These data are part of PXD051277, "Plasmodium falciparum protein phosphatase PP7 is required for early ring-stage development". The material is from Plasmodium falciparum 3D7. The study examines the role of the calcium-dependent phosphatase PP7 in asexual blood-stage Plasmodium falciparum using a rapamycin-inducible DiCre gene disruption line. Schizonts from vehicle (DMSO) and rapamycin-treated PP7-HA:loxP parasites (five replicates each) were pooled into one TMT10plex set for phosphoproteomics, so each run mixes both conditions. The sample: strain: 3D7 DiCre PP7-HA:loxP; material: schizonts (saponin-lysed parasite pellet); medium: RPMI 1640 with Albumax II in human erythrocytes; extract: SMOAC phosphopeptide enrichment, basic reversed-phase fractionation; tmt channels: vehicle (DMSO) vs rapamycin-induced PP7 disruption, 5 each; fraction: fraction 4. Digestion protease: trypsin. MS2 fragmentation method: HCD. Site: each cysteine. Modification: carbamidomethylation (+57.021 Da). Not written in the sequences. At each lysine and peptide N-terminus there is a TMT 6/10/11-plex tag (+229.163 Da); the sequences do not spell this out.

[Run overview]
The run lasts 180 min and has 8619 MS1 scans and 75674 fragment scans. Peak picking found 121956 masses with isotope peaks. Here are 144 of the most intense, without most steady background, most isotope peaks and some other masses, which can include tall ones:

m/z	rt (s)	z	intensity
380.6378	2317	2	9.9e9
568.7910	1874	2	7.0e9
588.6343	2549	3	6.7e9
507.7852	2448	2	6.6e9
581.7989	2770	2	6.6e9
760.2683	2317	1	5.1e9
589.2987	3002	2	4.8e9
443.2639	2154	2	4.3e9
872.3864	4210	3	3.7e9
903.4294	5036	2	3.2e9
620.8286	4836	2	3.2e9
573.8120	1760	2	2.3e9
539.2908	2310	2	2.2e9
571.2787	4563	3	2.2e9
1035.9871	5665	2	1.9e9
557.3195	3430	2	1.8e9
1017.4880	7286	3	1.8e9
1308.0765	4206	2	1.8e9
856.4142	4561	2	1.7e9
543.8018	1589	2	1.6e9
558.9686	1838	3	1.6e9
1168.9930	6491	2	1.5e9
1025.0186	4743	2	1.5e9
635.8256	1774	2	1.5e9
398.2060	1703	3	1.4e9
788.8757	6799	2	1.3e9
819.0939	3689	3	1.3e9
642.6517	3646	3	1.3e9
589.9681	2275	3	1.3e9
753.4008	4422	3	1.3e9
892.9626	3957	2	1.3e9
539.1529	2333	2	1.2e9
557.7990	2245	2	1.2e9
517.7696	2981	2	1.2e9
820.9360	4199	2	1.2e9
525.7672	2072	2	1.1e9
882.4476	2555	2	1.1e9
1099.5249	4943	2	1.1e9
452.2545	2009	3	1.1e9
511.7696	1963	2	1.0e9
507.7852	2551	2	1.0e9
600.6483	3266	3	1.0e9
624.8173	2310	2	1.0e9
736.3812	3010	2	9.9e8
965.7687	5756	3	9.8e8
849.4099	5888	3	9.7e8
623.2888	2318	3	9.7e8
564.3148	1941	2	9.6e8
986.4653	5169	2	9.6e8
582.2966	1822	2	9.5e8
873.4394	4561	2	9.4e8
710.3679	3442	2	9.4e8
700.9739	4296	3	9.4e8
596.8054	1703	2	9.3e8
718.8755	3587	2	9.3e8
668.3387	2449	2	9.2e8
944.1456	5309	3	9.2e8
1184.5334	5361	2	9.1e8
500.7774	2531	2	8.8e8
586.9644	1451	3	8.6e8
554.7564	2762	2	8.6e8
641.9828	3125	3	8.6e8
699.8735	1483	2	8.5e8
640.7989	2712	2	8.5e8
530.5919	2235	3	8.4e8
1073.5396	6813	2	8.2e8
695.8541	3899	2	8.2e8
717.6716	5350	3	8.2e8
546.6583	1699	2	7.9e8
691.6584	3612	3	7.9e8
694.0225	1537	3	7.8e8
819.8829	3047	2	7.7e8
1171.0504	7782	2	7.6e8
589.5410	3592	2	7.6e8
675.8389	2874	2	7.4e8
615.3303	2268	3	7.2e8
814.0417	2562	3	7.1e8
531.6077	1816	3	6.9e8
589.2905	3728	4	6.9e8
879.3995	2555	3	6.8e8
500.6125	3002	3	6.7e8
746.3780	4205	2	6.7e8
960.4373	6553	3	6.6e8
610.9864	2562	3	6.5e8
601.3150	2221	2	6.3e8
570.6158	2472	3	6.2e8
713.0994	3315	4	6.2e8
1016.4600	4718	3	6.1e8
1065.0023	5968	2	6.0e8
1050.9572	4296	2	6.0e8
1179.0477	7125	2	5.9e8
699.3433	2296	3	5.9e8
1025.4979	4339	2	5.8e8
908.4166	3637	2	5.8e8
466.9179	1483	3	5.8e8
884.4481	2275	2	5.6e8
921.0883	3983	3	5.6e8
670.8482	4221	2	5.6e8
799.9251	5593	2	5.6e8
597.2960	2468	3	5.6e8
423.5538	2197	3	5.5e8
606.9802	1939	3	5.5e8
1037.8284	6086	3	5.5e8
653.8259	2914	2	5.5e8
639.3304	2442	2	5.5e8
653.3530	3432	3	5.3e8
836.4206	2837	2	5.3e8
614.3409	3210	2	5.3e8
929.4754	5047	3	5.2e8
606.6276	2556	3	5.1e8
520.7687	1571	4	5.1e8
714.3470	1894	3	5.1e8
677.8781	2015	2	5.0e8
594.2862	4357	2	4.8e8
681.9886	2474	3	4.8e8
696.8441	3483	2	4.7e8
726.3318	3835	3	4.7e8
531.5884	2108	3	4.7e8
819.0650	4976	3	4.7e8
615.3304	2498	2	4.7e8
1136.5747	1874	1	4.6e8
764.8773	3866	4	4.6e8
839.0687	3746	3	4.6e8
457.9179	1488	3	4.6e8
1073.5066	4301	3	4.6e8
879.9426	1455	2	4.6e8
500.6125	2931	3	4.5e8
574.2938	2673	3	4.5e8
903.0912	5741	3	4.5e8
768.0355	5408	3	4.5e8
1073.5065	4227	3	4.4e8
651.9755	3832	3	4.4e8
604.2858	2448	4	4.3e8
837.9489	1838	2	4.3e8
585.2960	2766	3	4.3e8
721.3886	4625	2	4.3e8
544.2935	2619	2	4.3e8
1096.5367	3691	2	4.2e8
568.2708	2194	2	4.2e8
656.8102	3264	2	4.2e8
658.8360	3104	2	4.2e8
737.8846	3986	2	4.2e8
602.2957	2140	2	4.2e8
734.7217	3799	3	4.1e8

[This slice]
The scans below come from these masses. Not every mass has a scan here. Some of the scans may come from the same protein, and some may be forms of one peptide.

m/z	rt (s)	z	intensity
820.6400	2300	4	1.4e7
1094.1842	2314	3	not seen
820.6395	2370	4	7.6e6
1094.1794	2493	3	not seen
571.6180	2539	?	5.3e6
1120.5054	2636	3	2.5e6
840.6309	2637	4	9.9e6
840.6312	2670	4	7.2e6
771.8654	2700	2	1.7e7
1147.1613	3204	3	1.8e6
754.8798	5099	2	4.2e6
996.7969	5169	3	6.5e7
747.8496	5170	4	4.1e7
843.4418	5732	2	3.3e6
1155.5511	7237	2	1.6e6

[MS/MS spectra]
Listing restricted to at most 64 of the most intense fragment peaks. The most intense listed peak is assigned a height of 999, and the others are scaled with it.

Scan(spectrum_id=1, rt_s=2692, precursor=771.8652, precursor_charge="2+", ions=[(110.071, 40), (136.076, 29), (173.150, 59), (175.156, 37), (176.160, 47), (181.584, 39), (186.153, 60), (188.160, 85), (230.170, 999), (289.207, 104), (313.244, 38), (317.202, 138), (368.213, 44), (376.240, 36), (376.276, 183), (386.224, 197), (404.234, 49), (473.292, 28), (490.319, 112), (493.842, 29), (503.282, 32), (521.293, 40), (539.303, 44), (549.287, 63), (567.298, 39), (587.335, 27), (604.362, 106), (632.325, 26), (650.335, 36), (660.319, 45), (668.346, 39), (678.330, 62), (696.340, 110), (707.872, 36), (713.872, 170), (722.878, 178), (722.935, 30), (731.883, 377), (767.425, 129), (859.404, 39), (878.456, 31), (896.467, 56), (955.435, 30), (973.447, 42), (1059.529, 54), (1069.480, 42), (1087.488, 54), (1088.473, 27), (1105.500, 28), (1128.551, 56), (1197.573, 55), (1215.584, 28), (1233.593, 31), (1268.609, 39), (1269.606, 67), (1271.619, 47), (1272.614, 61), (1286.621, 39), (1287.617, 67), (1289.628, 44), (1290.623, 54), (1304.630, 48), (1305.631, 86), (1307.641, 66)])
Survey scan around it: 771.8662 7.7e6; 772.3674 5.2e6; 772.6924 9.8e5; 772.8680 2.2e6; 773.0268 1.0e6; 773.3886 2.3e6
Fragment ions: 136.076: imm. Y, 230.170: cleaved tag, 289.207: a1, 317.202: b1, 376.276: y1, 386.224: b2-H3PO4, 473.292: y2-NH3, 490.319: y2, 549.287: b3-H3PO4, 587.335: y3-NH3, 604.362: y3, 678.330: b4-H3PO4, 722.878: precursor-H3PO4++, 767.425: y4, 878.456: y5-H2O, 896.467: y5, 955.435: b6-H3PO4, 1059.529: y6, 1069.480: b7-H3PO4, 1128.551: y7-H3PO4
Proposed sequence: SS(ph)YEYNNK (near certain)
Source protein: Zinc finger protein, putative (PF3D7_0308100, O77322)

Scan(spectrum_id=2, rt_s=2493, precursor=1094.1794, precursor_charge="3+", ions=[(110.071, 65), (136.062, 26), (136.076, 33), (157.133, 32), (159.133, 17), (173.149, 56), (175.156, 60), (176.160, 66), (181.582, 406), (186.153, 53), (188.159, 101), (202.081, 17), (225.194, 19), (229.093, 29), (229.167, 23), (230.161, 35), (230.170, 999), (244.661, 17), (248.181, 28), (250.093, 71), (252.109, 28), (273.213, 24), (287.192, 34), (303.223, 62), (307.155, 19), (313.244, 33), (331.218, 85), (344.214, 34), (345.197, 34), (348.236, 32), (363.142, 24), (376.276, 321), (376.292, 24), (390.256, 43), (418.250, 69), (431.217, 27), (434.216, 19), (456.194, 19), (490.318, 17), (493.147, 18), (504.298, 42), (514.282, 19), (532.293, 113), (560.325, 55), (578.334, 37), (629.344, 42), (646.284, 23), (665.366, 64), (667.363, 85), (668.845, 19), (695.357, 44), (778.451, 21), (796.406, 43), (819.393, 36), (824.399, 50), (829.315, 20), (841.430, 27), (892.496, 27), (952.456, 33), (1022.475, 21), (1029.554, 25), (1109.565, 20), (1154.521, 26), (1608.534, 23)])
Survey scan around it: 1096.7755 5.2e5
Fragment ions: 110.071: imm. H, 136.076: imm. Y, 230.170: cleaved tag, 303.223: a1, 331.218: b1, 376.276: y1, 390.256: a2, 418.250: b2, 504.298: a3, 514.282: b3-H2O, 532.293: b3, 560.325: y3-H2O, 578.334: y3, 665.366: y4, 667.363: a4, 695.357: b4, 778.451: y5, 796.406: a5, 824.399: b5, 892.496: y6, 952.456: b6, 1029.554: y7
Proposed sequence: TSNYEQS(ph)NNTN(deam)SKDEHNISSDK (long shot) or TSNYEQS(ph)N(deam)NTNSKDEHNISSDK (long shot) or TSNYEQS(ph)NN(deam)TNSKDEHNISSDK (long shot) or TSNYEQS(ph)NNTNSKDEHNISSDK isolated at M+1 (long shot)
Source protein: Zinc finger protein, putative (PF3D7_0308100, O77322), if the peptide is right

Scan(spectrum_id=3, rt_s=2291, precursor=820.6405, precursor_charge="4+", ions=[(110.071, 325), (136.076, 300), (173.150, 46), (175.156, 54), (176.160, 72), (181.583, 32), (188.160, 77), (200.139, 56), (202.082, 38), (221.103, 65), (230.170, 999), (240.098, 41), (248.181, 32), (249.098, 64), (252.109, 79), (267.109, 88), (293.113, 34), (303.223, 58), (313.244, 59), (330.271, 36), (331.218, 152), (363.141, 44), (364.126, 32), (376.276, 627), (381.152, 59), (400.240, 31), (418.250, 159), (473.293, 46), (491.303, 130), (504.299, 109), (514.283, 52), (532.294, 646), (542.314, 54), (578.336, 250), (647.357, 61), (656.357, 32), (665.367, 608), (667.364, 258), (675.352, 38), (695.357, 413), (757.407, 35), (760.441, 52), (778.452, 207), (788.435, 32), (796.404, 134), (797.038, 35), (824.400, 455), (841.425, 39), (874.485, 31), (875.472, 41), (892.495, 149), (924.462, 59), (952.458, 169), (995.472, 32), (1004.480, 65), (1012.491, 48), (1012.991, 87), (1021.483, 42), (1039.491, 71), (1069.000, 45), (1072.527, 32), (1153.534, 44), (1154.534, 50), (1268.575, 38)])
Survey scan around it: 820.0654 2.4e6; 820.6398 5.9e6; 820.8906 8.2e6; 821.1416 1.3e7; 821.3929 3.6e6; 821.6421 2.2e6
Fragment ions: 110.071: imm. H, 136.076: imm. Y, 202.082: internal-SN, 230.170: cleaved tag, 249.098: internal-EH-H2O, 252.109: internal-HN, 267.109: internal-EH, 293.113: internal-YE, 303.223: a1, 331.218: b1, 363.141: internal-EHN-H2O, 376.276: y1, 381.152: internal-EHN, 400.240: b2-H2O, 418.250: b2, 473.293: y2-H2O, 491.303: y2, 504.299: a3, 514.283: b3-H2O, 532.294: b3, 578.336: y3, 647.357: y4-H2O, 665.367: y4, 667.364: a4, 695.357: b4, 760.441: y5-H2O, 778.452: y5, 796.404: a5, 824.400: b5, 874.485: y6-H2O, 875.472: y6-NH3, 892.495: y6, 924.462: a6, 952.458: b6, 1012.491: b14-H3PO4++, 1012.991: b14-H3PO4++ isotope, 1021.483: b7-H2O, 1039.491: b7, 1153.534: b8, 1154.534: b8 isotope
Proposed sequence: TSNYEQSNNTNS(ph)KDEHNISSDK (toss-up) or TSNYEQSNNT(ph)NSKDEHNISSDK (toss-up)
Source protein: Zinc finger protein, putative (PF3D7_0308100, O77322)

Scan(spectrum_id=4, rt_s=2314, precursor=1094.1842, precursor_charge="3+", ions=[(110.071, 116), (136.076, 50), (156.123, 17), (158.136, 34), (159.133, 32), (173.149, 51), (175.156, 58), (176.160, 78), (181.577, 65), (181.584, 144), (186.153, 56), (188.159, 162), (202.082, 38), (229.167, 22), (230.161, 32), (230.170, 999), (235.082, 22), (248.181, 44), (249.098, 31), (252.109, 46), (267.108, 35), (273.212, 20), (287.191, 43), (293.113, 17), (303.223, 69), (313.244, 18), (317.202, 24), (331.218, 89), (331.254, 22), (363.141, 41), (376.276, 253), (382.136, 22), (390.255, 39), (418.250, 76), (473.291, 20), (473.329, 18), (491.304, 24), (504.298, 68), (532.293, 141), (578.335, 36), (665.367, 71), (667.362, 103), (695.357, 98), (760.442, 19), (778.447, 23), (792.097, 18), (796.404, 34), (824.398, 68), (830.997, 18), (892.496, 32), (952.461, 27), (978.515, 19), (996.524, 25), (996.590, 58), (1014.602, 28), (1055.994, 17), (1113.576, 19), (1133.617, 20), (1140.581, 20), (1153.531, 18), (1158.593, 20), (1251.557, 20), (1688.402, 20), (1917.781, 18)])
Fragment ions: 110.071: imm. H, 136.076: imm. Y, 230.170: cleaved tag, 303.223: a1, 331.218: b1, 376.276: y1, 382.136: internal-DEH, 390.255: a2, 418.250: b2, 473.291: y2-H2O, 491.304: y2, 504.298: a3, 532.293: b3, 578.335: y3, 665.367: y4, 667.362: a4, 695.357: b4, 760.442: y5-H2O, 778.447: y5, 796.404: a5, 824.398: b5, 892.496: y6, 952.461: b6, 1140.581: y8-H2O, 1153.531: b8, 1158.593: y8, 1251.557: b17++
Proposed sequence: TSNYEQSNNTNS(ph)KDEHNISSDK isolated at M+1 (toss-up) or TSNYEQSNNT(ph)NSKDEHNISSDK isolated at M+1 (toss-up) or TSNYEQS(ph)NNTNSKDEHNISSDK isolated at M+1 (long shot)
Source protein: Zinc finger protein, putative (PF3D7_0308100, O77322)

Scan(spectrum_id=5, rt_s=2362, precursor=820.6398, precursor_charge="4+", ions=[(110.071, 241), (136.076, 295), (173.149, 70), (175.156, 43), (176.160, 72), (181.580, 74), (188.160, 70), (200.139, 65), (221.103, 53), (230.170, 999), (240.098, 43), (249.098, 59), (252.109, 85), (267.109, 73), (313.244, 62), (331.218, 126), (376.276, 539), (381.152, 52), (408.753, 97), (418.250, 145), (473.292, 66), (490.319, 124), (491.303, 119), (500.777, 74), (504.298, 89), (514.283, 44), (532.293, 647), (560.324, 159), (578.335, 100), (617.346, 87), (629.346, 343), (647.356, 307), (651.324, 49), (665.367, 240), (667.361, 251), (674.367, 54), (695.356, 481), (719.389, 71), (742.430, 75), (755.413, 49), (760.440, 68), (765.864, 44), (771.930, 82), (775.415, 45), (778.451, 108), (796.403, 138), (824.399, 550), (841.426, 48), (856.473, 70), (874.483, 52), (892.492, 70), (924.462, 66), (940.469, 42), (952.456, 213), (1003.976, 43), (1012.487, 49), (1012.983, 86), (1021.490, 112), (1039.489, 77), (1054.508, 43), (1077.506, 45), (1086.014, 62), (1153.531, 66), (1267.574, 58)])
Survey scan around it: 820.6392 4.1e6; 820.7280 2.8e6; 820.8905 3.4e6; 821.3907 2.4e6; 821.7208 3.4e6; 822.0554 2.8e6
Fragment ions: 110.071: imm. H, 136.076: imm. Y, 230.170: cleaved tag, 249.098: internal-EH-H2O, 252.109: internal-HN, 267.109: internal-EH, 331.218: b1, 376.276: y1, 381.152: internal-EHN, 418.250: b2, 473.292: y2-H2O, 491.303: y2, 504.298: a3, 514.283: b3-H2O, 532.293: b3, 560.324: y3-H2O, 578.335: y3, 647.356: y4-H2O, 665.367: y4, 667.361: a4, 695.356: b4, 760.440: y5-H2O, 778.451: y5, 796.403: a5, 824.399: b5, 874.483: y6-H2O, 892.492: y6, 924.462: a6, 952.456: b6, 1012.487: b14-H3PO4++, 1012.983: b14-H3PO4++ isotope, 1039.489: b7, 1153.531: b8, 1267.574: b9
Proposed sequence: TSNYEQSNNTNS(ph)KDEHNISSDK (likely) or TSNYEQSNNT(ph)NSKDEHNISSDK (long shot)
Source protein: Zinc finger protein, putative (PF3D7_0308100, O77322)

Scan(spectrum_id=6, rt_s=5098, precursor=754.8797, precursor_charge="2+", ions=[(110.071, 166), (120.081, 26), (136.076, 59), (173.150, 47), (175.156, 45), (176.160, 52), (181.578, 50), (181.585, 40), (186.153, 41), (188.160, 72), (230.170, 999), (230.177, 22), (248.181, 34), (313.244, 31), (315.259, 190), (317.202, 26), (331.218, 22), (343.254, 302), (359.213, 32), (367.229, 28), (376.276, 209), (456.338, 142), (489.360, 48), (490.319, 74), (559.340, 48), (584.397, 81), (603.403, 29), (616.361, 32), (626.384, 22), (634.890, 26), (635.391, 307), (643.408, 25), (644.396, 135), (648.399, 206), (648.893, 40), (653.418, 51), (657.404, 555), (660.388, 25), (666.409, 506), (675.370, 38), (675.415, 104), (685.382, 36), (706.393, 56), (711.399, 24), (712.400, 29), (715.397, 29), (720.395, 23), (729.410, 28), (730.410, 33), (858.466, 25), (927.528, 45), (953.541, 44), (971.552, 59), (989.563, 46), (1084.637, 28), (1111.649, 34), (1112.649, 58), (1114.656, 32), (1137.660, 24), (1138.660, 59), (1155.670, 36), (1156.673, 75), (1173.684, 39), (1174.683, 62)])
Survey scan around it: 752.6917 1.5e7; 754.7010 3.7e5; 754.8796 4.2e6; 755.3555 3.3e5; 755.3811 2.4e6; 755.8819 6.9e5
Fragment ions: 230.170: cleaved tag, 315.259: a1, 343.254: b1, 376.276: y1, 456.338: b2, 490.319: y2, 559.340: y3-H3PO4, 584.397: b3, 653.418: b4-H3PO4, 660.388: y4-H3PO4
Proposed sequence: ILQS(ph)TS(ph)NK (very likely) or ILQS(ph)T(ph)SNK (long shot)
Source protein: Zinc finger protein, putative (PF3D7_0308100, O77322)

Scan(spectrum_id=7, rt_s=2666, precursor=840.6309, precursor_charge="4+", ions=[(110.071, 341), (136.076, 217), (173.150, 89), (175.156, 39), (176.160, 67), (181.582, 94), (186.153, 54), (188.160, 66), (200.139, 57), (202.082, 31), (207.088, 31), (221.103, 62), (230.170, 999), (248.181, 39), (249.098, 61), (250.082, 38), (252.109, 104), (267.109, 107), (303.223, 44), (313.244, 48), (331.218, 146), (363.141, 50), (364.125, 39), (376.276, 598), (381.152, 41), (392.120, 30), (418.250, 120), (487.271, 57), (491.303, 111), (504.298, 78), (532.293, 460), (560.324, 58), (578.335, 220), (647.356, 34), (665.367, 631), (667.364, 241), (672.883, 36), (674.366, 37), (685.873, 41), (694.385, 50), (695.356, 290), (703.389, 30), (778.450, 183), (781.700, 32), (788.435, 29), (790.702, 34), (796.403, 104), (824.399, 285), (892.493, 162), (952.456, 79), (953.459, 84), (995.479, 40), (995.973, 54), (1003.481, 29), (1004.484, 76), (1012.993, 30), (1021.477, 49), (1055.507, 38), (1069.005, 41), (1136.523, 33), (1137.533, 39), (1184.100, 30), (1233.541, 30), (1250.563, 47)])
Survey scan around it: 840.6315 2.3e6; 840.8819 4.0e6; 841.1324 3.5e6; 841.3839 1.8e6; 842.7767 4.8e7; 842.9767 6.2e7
Fragment ions: 110.071: imm. H, 136.076: imm. Y, 202.082: internal-SN, 230.170: cleaved tag, 249.098: internal-EH-H2O, 252.109: internal-HN, 267.109: internal-EH, 303.223: a1, 331.218: b1, 363.141: internal-EHN-H2O, 376.276: y1, 381.152: internal-EHN, 418.250: b2, 491.303: y2, 504.298: a3, 532.293: b3, 560.324: y3-H2O, 578.335: y3, 647.356: y4-H2O, 665.367: y4, 667.364: a4, 695.356: b4, 778.450: y5, 796.403: a5, 824.399: b5, 892.493: y6, 952.456: b6, 953.459: b6 isotope, 1021.477: b7-H3PO4
Proposed sequence: TSNYEQS(ph)NNTNS(ph)KDEHNISSDK (toss-up) or TSNYEQS(ph)NNT(ph)NSKDEHNISSDK (long shot) or TSNYEQSNNT(ph)NS(ph)KDEHNISSDK (long shot)
Source protein: Zinc finger protein, putative (PF3D7_0308100, O77322)

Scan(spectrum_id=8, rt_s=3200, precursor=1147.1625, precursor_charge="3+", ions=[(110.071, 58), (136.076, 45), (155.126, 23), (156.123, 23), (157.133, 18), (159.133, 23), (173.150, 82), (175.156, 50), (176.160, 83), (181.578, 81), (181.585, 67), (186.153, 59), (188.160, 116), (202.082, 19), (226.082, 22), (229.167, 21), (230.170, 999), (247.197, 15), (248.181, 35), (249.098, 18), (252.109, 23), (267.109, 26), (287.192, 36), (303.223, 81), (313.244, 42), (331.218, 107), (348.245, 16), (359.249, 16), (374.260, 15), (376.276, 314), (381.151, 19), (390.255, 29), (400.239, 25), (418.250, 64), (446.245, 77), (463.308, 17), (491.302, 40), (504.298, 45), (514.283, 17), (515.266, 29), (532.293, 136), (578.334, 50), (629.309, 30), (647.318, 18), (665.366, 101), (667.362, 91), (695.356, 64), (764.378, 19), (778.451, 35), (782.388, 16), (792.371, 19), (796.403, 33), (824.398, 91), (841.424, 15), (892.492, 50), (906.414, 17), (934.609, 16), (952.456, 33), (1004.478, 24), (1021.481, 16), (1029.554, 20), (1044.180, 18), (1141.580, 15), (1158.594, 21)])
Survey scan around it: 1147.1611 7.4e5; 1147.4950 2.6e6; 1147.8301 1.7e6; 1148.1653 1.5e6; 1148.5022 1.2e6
Fragment ions: 110.071: imm. H, 136.076: imm. Y, 230.170: cleaved tag, 303.223: a1, 331.218: b1, 359.249: y1-NH3, 376.276: y1, 381.151: internal-EHN, 390.255: a2, 400.239: b2-H2O, 418.250: b2, 491.302: y2, 504.298: a3, 514.283: b3-H2O, 515.266: b3-NH3, 532.293: b3, 578.334: y3, 665.366: y4, 667.362: a4, 695.356: b4, 778.451: y5, 796.403: a5, 824.398: b5, 892.492: y6, 952.456: b6, 1021.481: b7-H3PO4, 1029.554: y7, 1158.594: y8
Proposed sequence: TSNYEQS(ph)NNT(ph)NS(ph)KDEHNISSDK (very likely)
Source protein: Zinc finger protein, putative (PF3D7_0308100, O77322)

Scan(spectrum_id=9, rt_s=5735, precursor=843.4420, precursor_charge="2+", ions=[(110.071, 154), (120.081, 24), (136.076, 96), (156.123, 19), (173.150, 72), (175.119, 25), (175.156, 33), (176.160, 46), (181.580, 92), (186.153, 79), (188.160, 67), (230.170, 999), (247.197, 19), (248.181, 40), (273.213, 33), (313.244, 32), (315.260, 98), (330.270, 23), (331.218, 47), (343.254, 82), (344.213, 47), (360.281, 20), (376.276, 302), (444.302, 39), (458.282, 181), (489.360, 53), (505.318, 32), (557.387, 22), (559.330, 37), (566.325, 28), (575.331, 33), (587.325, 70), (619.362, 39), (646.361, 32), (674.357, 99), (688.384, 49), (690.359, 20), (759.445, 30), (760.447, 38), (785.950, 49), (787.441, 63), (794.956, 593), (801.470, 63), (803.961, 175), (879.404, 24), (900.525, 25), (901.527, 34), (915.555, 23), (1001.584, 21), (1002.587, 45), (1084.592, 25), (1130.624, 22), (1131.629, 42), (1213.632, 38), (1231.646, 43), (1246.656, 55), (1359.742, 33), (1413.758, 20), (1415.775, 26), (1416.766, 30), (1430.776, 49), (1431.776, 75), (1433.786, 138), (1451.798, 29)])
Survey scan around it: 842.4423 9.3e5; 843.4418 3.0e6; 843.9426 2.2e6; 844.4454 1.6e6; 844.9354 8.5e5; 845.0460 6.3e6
Fragment ions: 230.170: cleaved tag, 315.260: a1, 343.254: b1, 376.276: y1, 458.282: b2, 505.318: y2, 559.330: a3, 587.325: b3, 619.362: y3, 646.361: a4, 674.357: b4, 688.384: y4-H3PO4, 759.445: a5, 787.441: b5, 801.470: y5-H3PO4, 900.525: b6, 1001.584: y7-H3PO4, 1130.624: y8-H3PO4
Proposed sequence: IDESLLS(ph)NEK (near certain)
Source protein: Zinc finger protein, putative (PF3D7_0308100, O77322)

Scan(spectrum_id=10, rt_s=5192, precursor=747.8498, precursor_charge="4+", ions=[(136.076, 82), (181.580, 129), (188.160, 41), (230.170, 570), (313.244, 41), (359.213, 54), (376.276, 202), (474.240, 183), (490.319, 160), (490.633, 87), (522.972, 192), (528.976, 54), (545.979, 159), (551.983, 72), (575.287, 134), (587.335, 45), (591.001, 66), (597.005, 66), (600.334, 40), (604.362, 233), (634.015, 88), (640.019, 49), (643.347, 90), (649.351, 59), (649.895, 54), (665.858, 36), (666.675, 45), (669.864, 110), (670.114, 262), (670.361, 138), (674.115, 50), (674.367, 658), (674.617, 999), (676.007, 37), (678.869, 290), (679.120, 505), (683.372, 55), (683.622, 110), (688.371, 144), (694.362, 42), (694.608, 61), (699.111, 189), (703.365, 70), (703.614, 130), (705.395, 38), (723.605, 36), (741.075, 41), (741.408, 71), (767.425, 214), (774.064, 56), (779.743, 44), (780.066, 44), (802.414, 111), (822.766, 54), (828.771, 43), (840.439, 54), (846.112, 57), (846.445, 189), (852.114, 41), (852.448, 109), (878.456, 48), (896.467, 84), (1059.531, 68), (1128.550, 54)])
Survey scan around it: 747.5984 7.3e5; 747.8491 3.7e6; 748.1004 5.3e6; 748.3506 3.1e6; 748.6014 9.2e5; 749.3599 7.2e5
Against scan 1, this peptide measures about 1445.65 Da heavier. Recurring here: scan 1's y1, y2, y3, y4, y5 and y6.
Fragment ions: 136.076: imm. Y, 230.170: cleaved tag, 359.213: b1, 376.276: y1, 474.240: b2, 490.319: y2, 575.287: b3, 587.335: y3-NH3, 604.362: y3, 670.361: b4-H2O, 688.371: b4, 767.425: y4, 802.414: b5, 878.456: y5-H2O, 896.467: y5, 1059.531: y6, 1128.550: y7-H3PO4
Proposed sequence: EDTLNLS(ph)RKS(ph)S(ph)YEYNNK (very likely)
Source protein: Zinc finger protein, putative (PF3D7_0308100, O77322)

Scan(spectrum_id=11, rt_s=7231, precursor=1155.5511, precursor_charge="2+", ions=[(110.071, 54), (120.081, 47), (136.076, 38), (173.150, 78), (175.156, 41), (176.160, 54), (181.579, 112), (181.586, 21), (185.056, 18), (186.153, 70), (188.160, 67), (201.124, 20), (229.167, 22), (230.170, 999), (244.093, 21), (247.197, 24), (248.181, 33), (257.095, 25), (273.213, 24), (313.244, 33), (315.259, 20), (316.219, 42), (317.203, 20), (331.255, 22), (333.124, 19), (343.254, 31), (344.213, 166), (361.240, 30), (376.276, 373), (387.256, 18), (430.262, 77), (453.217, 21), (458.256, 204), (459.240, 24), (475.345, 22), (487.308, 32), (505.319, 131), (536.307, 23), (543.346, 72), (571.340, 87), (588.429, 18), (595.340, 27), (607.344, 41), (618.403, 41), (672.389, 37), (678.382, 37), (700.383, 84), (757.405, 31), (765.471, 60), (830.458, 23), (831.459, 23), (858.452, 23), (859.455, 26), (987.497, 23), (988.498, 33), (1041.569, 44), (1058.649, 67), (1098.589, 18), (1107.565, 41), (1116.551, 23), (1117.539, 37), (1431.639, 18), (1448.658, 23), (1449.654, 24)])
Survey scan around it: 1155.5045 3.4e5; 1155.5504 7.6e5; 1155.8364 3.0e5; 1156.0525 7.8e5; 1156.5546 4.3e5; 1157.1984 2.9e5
Fragment ions: 120.081: imm. F, 230.170: cleaved tag, 316.219: a1, 344.213: b1, 376.276: y1, 430.262: a2, 458.256: b2, 487.308: y2-H2O, 505.319: y2, 543.346: a3, 571.340: b3, 618.403: y3, 672.389: a4, 700.383: b4, 757.405: b5, 765.471: y4, 830.458: a6, 831.459: a6 isotope, 858.452: b6, 987.497: b7
Proposed sequence: NNLEGTEEFS(ph)DFIEK (near certain)
Source protein: Zinc finger protein, putative (PF3D7_0308100, O77322)

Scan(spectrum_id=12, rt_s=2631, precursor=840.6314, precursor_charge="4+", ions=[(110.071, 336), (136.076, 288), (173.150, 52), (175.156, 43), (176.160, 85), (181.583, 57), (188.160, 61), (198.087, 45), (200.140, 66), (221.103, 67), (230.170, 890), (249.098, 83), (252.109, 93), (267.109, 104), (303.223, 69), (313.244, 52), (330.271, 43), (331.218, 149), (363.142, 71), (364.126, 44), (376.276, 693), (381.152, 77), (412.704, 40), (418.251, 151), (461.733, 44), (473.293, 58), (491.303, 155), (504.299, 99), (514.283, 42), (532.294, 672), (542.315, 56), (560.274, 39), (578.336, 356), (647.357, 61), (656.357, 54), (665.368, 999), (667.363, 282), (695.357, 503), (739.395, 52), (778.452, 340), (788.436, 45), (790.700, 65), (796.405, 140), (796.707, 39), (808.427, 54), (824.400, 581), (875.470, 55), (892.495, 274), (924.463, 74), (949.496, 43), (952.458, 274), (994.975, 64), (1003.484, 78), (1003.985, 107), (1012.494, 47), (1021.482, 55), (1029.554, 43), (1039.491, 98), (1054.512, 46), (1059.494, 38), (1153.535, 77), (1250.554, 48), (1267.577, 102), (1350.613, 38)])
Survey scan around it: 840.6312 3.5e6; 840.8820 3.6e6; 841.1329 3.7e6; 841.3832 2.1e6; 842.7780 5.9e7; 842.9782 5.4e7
Relative to scan 8, this peptide measures about 79.97 Da lighter. Shared peaks include scan 8's b6, y1, y2, y3, y4, y5, y6 and y7.
Fragment ions: 110.071: imm. H, 136.076: imm. Y, 230.170: cleaved tag, 249.098: internal-EH-H2O, 252.109: internal-HN, 267.109: internal-EH, 303.223: a1, 331.218: b1, 363.142: internal-EHN-H2O, 376.276: y1, 381.152: internal-EHN, 418.251: b2, 473.293: y2-H2O, 491.303: y2, 504.299: a3, 514.283: b3-H2O, 532.294: b3, 578.336: y3, 647.357: y4-H2O, 665.368: y4, 667.363: a4, 695.357: b4, 739.395: internal-KDEH, 778.452: y5, 796.405: a5, 824.400: b5, 875.470: y6-NH3, 892.495: y6, 924.463: a6, 952.458: b6, 1021.482: b7-H2O, 1029.554: y7, 1039.491: b7, 1153.535: b8, 1250.554: b9-NH3, 1267.577: b9, 1350.613: b10-H3PO4
Proposed sequence: TSNYEQSNNT(ph)NS(ph)KDEHNISSDK (near certain)
Source protein: Zinc finger protein, putative (PF3D7_0308100, O77322)

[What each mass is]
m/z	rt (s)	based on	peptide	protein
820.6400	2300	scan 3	TSNYEQSNNTNS(ph)KDEHNISSDK (site uncertain)	Zinc finger protein, putative (O77322)
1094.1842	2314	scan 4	TSNYEQSNNTNS(ph)KDEHNISSDK isolated at M+1 (site uncertain)	Zinc finger protein, putative (O77322)
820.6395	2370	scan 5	TSNYEQSNNTNS(ph)KDEHNISSDK (site uncertain)	Zinc finger protein, putative (O77322)
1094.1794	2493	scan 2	TSNYEQS(ph)NNTN(deam)SKDEHNISSDK (only a guess)	Zinc finger protein, putative (O77322), if the peptide is right
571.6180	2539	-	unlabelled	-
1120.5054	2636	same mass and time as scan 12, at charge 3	TSNYEQSNNT(ph)NS(ph)KDEHNISSDK	Zinc finger protein, putative (O77322)
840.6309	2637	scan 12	TSNYEQSNNT(ph)NS(ph)KDEHNISSDK	Zinc finger protein, putative (O77322)
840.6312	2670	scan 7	TSNYEQS(ph)NNTNS(ph)KDEHNISSDK (site uncertain)	Zinc finger protein, putative (O77322)
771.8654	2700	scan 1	SS(ph)YEYNNK	Zinc finger protein, putative (O77322)
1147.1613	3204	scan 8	TSNYEQS(ph)NNT(ph)NS(ph)KDEHNISSDK	Zinc finger protein, putative (O77322)
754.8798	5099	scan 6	ILQS(ph)TS(ph)NK (site uncertain)	Zinc finger protein, putative (O77322)
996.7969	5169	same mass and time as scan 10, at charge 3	EDTLNLS(ph)RKS(ph)S(ph)YEYNNK	Zinc finger protein, putative (O77322)
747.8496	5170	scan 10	EDTLNLS(ph)RKS(ph)S(ph)YEYNNK	Zinc finger protein, putative (O77322)
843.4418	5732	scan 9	IDESLLS(ph)NEK	Zinc finger protein, putative (O77322)
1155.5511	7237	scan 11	NNLEGTEEFS(ph)DFIEK	Zinc finger protein, putative (O77322)

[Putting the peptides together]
- Scans 1, 3, 4, 5, 6, 7, 8, 9, 10, 11 and 12: 6 peptides of Zinc finger protein, putative (PF3D7_0308100, O77322). These scans cover residues 1049-1070, 1074-1098, 1450-1464 and 1480-1489 of its 1711 residues. Scan 2 may belong here too.